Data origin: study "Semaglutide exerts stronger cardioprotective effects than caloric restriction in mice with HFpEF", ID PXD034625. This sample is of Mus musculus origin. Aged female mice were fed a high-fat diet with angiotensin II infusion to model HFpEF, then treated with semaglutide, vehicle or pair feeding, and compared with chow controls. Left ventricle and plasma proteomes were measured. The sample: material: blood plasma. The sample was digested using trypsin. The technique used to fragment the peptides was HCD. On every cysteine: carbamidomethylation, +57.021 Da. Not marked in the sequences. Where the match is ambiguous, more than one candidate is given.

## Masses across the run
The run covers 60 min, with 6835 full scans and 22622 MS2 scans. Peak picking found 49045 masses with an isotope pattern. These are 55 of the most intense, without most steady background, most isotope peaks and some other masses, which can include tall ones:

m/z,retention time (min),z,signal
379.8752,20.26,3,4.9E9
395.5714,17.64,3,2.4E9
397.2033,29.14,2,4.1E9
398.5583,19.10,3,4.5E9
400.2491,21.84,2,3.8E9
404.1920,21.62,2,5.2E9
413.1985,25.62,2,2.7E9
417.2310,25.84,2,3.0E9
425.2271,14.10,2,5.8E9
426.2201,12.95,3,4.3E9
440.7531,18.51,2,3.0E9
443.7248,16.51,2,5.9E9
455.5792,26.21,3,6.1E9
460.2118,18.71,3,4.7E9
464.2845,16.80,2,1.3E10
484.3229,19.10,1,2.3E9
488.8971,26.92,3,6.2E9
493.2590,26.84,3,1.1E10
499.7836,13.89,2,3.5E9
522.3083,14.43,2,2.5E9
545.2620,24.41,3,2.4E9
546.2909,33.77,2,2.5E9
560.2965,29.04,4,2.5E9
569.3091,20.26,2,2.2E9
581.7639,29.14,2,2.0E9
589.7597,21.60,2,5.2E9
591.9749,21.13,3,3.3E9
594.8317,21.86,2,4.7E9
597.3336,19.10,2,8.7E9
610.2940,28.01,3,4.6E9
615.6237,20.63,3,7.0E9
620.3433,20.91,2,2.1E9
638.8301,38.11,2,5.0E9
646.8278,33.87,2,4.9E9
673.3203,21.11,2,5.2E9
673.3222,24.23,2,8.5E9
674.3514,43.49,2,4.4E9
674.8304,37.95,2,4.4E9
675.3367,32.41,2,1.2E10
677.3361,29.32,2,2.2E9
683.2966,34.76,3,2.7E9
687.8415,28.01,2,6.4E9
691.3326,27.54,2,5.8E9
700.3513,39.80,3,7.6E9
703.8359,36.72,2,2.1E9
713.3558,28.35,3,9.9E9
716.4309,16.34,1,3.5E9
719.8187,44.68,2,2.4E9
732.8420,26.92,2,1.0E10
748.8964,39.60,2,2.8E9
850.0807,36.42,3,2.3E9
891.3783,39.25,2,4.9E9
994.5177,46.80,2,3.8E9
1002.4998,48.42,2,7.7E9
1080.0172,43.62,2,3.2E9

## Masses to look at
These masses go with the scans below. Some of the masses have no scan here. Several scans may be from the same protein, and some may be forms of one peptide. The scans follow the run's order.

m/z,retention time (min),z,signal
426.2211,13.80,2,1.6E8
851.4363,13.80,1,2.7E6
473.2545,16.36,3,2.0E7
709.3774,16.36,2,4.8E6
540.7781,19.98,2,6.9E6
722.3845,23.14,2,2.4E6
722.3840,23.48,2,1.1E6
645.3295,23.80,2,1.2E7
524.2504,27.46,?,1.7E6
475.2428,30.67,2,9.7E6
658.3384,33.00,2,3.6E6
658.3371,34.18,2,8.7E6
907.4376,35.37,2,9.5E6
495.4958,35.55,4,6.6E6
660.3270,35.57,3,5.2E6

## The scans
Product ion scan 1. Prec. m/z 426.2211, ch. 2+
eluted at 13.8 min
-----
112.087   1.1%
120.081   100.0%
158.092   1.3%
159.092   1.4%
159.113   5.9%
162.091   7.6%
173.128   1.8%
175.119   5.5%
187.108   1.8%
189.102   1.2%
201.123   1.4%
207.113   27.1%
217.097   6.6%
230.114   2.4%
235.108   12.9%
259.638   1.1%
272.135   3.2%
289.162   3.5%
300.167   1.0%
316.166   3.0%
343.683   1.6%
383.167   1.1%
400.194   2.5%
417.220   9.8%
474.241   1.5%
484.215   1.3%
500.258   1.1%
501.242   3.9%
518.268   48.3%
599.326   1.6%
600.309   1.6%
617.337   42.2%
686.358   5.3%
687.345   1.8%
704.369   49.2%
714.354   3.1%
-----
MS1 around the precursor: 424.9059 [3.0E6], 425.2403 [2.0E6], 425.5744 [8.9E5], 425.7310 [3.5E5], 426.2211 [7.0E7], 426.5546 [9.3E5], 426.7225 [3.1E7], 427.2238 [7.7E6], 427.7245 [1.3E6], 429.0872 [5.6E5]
Sequence: FSVTQNR
Certainty: near certain, 99%
Protein: Sucrase-isomaltase, intestinal (Mgam, A0A571BF69)
Marked peaks: imm. F = 120.081, y6 = 704.369, y4 = 518.268, y5 = 617.337, a2 = 207.113, b2 = 235.108, y3 = 417.220, b2-H2O = 217.097, internal SV-CO = 159.113, y1 = 175.119, y6-H2O = 686.358, y4-NH3 = 501.242, y2 = 289.162, y2-NH3 = 272.135, b3-H2O = 316.166, y3-NH3 = 400.194, internal TQ = 230.114, internal SV = 187.108, y6-NH3 = 687.345, internal VT-CO = 173.128, y5-H2O = 599.326, y6-H2O++ = 343.683, y5-NH3 = 600.309, internal VT = 201.123, y1-NH3 = 158.092, y4++ = 259.638, y4-H2O = 500.258, imm. R-NH3 = 112.087, y5-H2O++ = 300.167

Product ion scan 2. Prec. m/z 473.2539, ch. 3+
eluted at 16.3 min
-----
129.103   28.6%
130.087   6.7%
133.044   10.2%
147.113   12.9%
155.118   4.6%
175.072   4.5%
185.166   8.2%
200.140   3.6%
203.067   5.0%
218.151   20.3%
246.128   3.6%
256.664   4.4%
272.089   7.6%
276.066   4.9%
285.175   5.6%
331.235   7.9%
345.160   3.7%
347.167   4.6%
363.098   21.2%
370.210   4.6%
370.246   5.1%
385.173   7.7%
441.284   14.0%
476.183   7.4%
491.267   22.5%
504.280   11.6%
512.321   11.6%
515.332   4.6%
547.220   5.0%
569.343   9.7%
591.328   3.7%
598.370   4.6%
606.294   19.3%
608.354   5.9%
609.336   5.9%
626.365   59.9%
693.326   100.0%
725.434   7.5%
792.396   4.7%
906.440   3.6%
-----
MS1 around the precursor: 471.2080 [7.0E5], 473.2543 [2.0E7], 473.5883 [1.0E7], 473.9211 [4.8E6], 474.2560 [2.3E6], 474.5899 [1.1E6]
Sequence: KQLAAGGVSDCLAK
Certainty: near certain, 99%
Protein: Plasminogen (Plg, P20918)
Marked peaks: y6 = 693.326, b7 = 626.365, y1-H2O = 129.103, y4 = 491.267, internal SDC = 363.098, y2 = 218.151, y5 = 606.294, b4 = 441.284, y1 = 147.113, b5 = 512.321, imm. C(cam) = 133.044, b6 = 569.343, y3 = 331.235, b8 = 725.434, internal SDCL = 476.183, y1-NH3 = 130.087, b7-NH3 = 609.336, b7-H2O = 608.354, b6++ = 285.175, b3 = 370.246, internal SD = 203.067, internal DC = 276.066, y7 = 792.396, y6++ = 347.167, a7 = 598.370, internal SD-CO = 175.072, b5++ = 256.664, internal CLA = 345.160, y9 = 906.440, y2-H2O = 200.140

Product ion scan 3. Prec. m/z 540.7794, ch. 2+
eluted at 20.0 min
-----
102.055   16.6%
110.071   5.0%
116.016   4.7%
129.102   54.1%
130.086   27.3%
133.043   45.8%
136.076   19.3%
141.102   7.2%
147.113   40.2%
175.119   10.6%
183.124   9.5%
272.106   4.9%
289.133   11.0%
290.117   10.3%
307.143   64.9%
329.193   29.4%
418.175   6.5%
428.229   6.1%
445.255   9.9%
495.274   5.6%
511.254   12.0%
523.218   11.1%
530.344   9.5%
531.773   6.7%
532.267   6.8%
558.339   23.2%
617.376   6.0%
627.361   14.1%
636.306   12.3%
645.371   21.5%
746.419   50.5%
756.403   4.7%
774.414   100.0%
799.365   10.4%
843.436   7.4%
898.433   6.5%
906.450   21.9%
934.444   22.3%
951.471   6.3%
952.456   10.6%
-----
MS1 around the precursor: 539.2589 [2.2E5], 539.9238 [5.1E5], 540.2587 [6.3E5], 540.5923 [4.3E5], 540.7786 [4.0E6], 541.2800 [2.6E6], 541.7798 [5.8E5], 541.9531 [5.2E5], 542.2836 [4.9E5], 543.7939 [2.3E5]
Sequence: (+26.02)-RVYLSECK
Certainty: very likely, 90%
Protein: Plasminogen (Plg, P20918)
Marked peaks: b6 = 774.414, y2 = 307.143, y1-H2O = 129.102, a6 = 746.419, imm. C(cam) = 133.043, y1 = 147.113, y1-NH3 = 130.086, b4 = 558.339, b7 = 934.444, a7 = 906.450, b5 = 645.371, imm. Y = 136.076, imm. E = 102.055, b5-H2O = 627.361, y5 = 636.306, y4 = 523.218, y2-H2O = 289.133, y6 = 799.365, y2-NH3 = 290.117, b3 = 445.255, b1 = 183.124, a4 = 530.344, precursor-NH3++ = 532.267, precursor-H2O++ = 531.773, y3-H2O = 418.175, y7 = 898.433, b3-NH3 = 428.229, a5 = 617.376, b6-H2O = 756.403

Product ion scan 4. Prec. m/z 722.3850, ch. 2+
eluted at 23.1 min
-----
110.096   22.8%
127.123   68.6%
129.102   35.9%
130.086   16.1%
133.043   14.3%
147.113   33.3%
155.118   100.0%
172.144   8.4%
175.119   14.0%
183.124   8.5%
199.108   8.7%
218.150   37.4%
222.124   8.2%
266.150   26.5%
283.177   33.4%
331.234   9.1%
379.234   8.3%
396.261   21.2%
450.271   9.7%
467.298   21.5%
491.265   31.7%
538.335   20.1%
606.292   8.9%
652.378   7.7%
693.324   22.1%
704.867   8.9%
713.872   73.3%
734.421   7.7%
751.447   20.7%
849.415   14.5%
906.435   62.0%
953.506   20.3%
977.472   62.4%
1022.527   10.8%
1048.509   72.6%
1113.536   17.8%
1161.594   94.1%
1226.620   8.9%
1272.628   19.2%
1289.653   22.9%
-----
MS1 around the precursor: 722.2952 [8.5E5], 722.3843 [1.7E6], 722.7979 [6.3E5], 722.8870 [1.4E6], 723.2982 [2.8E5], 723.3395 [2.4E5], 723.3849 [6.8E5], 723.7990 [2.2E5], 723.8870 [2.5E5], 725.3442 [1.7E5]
Relative to scan 2, the neutral mass is about 26.02 Da heavier. Recurring here: that scan's y1, y2, y3, y4, y5, y6 and y9. Moved by the same mass: scan 2's b3 to 396.261, b4 to 467.298, b5 to 538.335, b7 to 652.378, b8 to 751.447.
Sequence: (+26.02)-KQLAAGGVSDCLAK
Certainty: very likely, 90%
Protein: Plasminogen (Plg, P20918)
Marked peaks: b1 = 155.118, y12 = 1161.594, precursor-NH3++ = 713.872, y11 = 1048.509, a1 = 127.123, y10 = 977.472, y9 = 906.435, y2 = 218.150, y1-H2O = 129.102, b2 = 283.177, y1 = 147.113, y4 = 491.265, b2-NH3 = 266.150, y13 = 1289.653, y6 = 693.324, b4 = 467.298, b3 = 396.261, b8 = 751.447, b10 = 953.506, b5 = 538.335, y13-NH3 = 1272.628, b11 = 1113.536, y1-NH3 = 130.086, y8 = 849.415, imm. C(cam) = 133.043, b4-NH3 = 450.271, y3 = 331.234, y5 = 606.292, b12 = 1226.620, b3-NH3 = 379.234, b7 = 652.378, b8-NH3 = 734.421

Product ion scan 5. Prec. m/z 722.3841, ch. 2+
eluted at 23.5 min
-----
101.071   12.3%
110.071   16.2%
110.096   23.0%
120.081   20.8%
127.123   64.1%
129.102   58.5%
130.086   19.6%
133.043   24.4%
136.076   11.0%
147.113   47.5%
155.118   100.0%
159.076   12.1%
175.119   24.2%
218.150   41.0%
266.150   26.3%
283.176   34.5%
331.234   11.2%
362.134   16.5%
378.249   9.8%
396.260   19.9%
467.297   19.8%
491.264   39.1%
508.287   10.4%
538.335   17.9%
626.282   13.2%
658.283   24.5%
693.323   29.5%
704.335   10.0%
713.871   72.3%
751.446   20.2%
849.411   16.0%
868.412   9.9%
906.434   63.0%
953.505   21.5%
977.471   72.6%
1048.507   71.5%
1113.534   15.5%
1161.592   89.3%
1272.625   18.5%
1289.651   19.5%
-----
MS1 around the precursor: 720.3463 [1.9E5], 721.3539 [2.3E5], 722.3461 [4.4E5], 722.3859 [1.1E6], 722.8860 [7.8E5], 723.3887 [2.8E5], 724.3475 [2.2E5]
Same precursor as scan 4 and at about the same time. The peaks in common include that scan's y4, y6, y8, y9, y10, y11, y12 and y13.
Sequence: (+26.02)-KQLAAGGVSDCLAK
Certainty: very likely, 90%
Protein: Plasminogen (Plg, P20918)
Marked peaks: b1 = 155.118, y12 = 1161.592, y10 = 977.471, precursor-NH3++ = 713.871, y11 = 1048.507, a1 = 127.123, y9 = 906.434, y1-H2O = 129.102, y1 = 147.113, y2 = 218.150, y4 = 491.264, b2 = 283.176, y6 = 693.323, b2-NH3 = 266.150, imm. C(cam) = 133.043, b10 = 953.505, b8 = 751.446, b3 = 396.260, b4 = 467.297, y1-NH3 = 130.086, y13 = 1289.651, y13-NH3 = 1272.625, b5 = 538.335, y8 = 849.411, b11 = 1113.534, imm. Q = 101.071, y3 = 331.234, b3-H2O = 378.249

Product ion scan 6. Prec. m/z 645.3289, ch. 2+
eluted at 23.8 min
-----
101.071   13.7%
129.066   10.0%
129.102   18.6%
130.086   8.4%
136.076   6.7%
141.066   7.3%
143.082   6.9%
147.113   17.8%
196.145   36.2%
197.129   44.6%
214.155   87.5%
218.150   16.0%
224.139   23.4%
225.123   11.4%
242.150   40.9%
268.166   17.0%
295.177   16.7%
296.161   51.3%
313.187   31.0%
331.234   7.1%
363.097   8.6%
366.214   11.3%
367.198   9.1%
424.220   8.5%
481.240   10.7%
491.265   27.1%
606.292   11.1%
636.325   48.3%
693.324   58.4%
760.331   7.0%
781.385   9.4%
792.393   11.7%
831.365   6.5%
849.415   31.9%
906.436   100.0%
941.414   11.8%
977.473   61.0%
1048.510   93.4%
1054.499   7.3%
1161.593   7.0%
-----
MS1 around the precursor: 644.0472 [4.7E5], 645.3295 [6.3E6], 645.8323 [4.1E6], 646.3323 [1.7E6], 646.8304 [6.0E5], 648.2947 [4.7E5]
Against scan 2, this peptide measures about 128.10 Da lighter. Shared peaks include scan 2's y1, y2, y3, y4, y5, y6, y7 and y9. Moved by the same mass: that scan's b3 to 242.150 (b2 here), b4 to 313.187 (b3 here).
Sequence: QLAAGGVSDCLAK
Certainty: near certain, 99%
Protein: Plasminogen (Plg, P20918)
Marked peaks: y9 = 906.436, y11 = 1048.510, a2 = 214.155, y10 = 977.473, y6 = 693.324, b3-NH3 = 296.161, precursor-H2O++ = 636.325, b2 = 242.150, y8 = 849.415, b3 = 313.187, y4 = 491.265, b2-H2O = 224.139, y1-H2O = 129.102, y1 = 147.113, b3-H2O = 295.177, y2 = 218.150, a1 = 101.071, b10-H2O = 941.414, y7 = 792.393, b2-NH3 = 225.123, b4-H2O = 366.214, y5 = 606.292, b6-NH3 = 481.240, internal AG = 129.066, b9-H2O = 781.385, b4-NH3 = 367.198, internal SDC = 363.097, b5-NH3 = 424.220, y1-NH3 = 130.086, b11-H2O = 1054.499, y3 = 331.234, y12 = 1161.593, internal AA = 143.082

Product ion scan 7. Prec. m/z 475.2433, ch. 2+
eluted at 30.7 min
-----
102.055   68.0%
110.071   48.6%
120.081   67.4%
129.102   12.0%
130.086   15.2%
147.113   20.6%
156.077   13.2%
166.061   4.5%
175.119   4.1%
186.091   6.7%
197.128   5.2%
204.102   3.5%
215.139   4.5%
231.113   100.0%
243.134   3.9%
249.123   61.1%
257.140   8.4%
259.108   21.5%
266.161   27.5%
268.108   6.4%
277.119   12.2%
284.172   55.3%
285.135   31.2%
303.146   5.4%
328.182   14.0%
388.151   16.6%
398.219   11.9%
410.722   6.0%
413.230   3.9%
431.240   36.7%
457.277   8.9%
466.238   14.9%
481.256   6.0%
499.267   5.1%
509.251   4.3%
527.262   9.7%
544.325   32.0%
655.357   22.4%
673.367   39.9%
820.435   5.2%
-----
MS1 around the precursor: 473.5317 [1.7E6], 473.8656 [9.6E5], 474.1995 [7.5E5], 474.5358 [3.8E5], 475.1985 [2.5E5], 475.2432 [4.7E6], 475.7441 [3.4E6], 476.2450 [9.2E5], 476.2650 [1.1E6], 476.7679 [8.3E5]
Sequence: EFELFHK
Certainty: near certain, 99%
Protein: Sucrase-isomaltase, intestinal (Mgam, A0A571BF69)
Marked peaks: a1 = 102.055, imm. F = 120.081, a2 = 249.123, y2 = 284.172, imm. H = 110.071, y5 = 673.367, y3 = 431.240, y4 = 544.325, internal FH = 285.135, y2-H2O = 266.161, y5-H2O = 655.357, b2-H2O = 259.108, y1 = 147.113, b3-H2O = 388.151, y1-NH3 = 130.086, precursor-H2O++ = 466.238, y5-H2O++ = 328.182, b2 = 277.119, y1-H2O = 129.102, internal LFH = 398.219, internal ELFH = 527.262, internal FH-CO = 257.140, y6++ = 410.722, y6 = 820.435, internal EL-CO = 215.139, internal EL = 243.134, y3-H2O = 413.230

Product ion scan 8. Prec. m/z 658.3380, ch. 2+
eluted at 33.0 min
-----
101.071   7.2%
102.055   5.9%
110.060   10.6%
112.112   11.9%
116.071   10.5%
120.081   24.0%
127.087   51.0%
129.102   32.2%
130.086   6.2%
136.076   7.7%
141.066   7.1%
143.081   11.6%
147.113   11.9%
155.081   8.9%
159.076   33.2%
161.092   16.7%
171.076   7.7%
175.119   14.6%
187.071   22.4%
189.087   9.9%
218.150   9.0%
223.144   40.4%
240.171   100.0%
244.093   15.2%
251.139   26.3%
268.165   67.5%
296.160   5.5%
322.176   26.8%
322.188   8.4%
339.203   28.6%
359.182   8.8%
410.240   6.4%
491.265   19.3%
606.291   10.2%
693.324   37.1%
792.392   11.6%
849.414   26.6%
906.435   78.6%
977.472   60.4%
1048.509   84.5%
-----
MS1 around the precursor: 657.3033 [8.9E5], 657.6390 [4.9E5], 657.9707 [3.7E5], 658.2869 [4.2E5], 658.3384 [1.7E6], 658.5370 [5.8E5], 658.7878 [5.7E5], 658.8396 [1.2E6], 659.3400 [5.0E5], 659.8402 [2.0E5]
Relative to scan 6, the neutral mass is about 26.02 Da heavier. The peaks in common include that scan's y4, y5, y6, y7, y8, y9, y10 and y11. Shifted by that mass: scan 6's b2 to 268.165, b3 to 339.203.
Sequence: (+26.02)-QLAAGGVSDCLAK
Certainty: very likely, 85%
Alternatives: something else (long shot, 15%)
Protein: Plasminogen (Plg, P20918)
Marked peaks: a2 = 240.171, y11 = 1048.509, y9 = 906.435, b2 = 268.165, y10 = 977.472, a1 = 127.087, y6 = 693.324, y1-H2O = 129.102, b3 = 339.203, b3-NH3 = 322.176, y8 = 849.414, b2-NH3 = 251.139, y4 = 491.265, y1 = 147.113, y7 = 792.392, internal AA = 143.081, y5 = 606.291, y2 = 218.150, b1 = 155.081, imm. Q = 101.071, b4 = 410.240, y1-NH3 = 130.086

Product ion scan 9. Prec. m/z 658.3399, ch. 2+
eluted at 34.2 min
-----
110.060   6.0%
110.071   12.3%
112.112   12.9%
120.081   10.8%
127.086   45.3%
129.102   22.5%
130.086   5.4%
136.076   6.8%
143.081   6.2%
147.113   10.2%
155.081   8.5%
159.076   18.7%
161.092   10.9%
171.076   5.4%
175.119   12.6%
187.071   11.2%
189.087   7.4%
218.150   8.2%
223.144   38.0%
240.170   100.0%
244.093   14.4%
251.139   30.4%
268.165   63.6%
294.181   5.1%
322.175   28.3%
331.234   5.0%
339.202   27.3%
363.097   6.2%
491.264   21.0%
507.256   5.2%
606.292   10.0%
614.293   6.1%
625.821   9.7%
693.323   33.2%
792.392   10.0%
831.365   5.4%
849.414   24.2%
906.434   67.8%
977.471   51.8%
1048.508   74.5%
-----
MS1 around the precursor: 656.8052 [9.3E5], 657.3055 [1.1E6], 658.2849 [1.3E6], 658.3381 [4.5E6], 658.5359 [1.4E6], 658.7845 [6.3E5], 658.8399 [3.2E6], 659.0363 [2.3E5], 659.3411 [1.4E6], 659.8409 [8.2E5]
The same precursor as scan 8. Shared peaks include scan 8's y4, y5, y6, y7, y8, y9, y10 and y11.
Sequence: (+26.02)-QLAAGGVSDCLAK
Certainty: likely, 80%
Alternatives: something else (long shot, 20%)
Protein: Plasminogen (Plg, P20918), if the peptide is right
Marked peaks: a2 = 240.170, y11 = 1048.508, y9 = 906.434, b2 = 268.165, y10 = 977.471, a1 = 127.086, y6 = 693.323, b2-NH3 = 251.139, b3-NH3 = 322.175, b3 = 339.202, y8 = 849.414, y1-H2O = 129.102, y4 = 491.264, y1 = 147.113, y5 = 606.292, y7 = 792.392, b1 = 155.081, y2 = 218.150, internal SDC = 363.097, internal AA = 143.081, y1-NH3 = 130.086, b6-NH3 = 507.256, y3 = 331.234

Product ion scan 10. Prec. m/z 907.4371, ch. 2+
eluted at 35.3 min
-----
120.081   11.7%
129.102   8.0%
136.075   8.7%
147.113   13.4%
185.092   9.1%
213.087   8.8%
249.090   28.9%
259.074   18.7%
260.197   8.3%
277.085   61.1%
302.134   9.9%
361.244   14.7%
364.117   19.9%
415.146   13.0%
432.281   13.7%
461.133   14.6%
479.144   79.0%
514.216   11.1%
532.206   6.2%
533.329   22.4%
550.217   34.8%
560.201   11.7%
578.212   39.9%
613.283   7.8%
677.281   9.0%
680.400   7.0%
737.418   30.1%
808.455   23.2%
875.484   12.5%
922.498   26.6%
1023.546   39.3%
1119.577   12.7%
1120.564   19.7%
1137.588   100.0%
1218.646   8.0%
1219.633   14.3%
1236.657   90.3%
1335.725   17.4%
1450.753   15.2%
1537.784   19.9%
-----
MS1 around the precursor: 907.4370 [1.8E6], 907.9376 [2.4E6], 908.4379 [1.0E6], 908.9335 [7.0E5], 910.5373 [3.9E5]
Sequence: M(+15.99)ESDVVNTNAGFTATLK
Certainty: near certain, 99%
Protein: Sucrase-isomaltase, intestinal (Mgam, A0A571BF69)
Marked peaks: y11 = 1137.588, y12 = 1236.657, b4 = 479.144, b2 = 277.085, b5 = 578.212, y10 = 1023.546, a5 = 550.217, y7 = 737.418, a2 = 249.090, y9 = 922.498, y8 = 808.455, y5 = 533.329, y15 = 1537.784, b3 = 364.117, y11-NH3 = 1120.564, b2-H2O = 259.074, y13 = 1335.725, y14 = 1450.753, y3 = 361.244, b4-H2O = 461.133, y12-NH3 = 1219.633, y4 = 432.281, y1 = 147.113, b4-CH4SO = 415.146, y11-H2O = 1119.577, imm. F = 120.081, b5-H2O = 560.201, b5-CH4SO = 514.216, internal SDV = 302.134, b6 = 677.281, b2-CH4SO = 213.087, y2 = 260.197, y1-H2O = 129.102, y12-H2O = 1218.646, b6-CH4SO = 613.283, y6 = 680.400

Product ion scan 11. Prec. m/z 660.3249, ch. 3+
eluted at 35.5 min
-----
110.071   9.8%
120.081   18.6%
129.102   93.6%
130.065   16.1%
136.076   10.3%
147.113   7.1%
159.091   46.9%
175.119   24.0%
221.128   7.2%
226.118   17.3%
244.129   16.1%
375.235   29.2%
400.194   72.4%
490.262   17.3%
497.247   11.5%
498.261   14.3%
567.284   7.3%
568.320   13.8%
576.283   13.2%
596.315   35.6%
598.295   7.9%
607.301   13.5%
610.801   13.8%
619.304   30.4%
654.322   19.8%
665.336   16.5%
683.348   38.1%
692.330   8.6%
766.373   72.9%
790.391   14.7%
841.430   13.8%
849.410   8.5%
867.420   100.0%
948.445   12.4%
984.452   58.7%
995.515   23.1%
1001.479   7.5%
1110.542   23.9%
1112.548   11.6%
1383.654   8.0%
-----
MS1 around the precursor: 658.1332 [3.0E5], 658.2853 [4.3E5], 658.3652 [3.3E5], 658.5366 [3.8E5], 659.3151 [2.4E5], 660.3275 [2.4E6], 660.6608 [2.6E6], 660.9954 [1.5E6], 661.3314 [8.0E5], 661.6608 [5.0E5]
Sequence: RQDPVSWDKTFEDISR
Certainty: near certain, 99%
Protein: Sucrase-isomaltase, intestinal (Mgam, A0A571BF69)
Marked peaks: y7 = 867.420, y6 = 766.373, b3 = 400.194, b8 = 984.452, imm. W = 159.091, b6 = 683.348, b5 = 596.315, y5 = 619.304, y3 = 375.235, y1 = 175.119, y9 = 1110.542, y8 = 995.515, precursor-H2O+++ = 654.322, imm. F = 120.081, y4 = 490.262, b6-H2O = 665.336, internal DK = 244.129, y13++ = 790.391, y8++ = 498.261, a5 = 568.320, b10++ = 607.301, b9 = 1112.548, b4 = 497.247, y11++ = 692.330, y7-H2O = 849.410, y11 = 1383.654, b10-H2O++ = 598.295

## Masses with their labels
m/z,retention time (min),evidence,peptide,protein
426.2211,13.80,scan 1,FSVTQNR,Mgam
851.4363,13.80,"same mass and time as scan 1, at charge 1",FSVTQNR,Mgam
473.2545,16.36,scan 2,KQLAAGGVSDCLAK,Plg
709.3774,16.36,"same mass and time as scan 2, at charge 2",KQLAAGGVSDCLAK,Plg
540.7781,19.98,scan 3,(+26.02)-RVYLSECK,Plg
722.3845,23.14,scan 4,(+26.02)-KQLAAGGVSDCLAK,Plg
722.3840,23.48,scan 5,(+26.02)-KQLAAGGVSDCLAK,Plg
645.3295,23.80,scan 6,QLAAGGVSDCLAK,Plg
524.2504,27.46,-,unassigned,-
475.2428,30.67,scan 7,EFELFHK,Mgam
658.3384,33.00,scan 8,(+26.02)-QLAAGGVSDCLAK,Plg
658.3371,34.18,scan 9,(+26.02)-QLAAGGVSDCLAK (uncertain),"Plg, if the peptide is right"
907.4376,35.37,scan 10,M(+15.99)ESDVVNTNAGFTATLK,Mgam
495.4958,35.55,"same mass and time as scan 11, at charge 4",RQDPVSWDKTFEDISR,Mgam
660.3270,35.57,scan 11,RQDPVSWDKTFEDISR,Mgam

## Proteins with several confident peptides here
- Scans 1, 7, 10 and 11: 4 peptides of Sucrase-isomaltase, intestinal (Mgam, A0A571BF69). These scans cover residues 114-130, 487-493, 1565-1580 and 2638-2644 of its 3616 residues.
- Scans 2, 3, 4, 5, 6 and 8: 3 peptides of Plasminogen (Plg, P20918). These scans cover residues 39-52 and 97-104 of its 812 residues. Scan 9 may belong here too.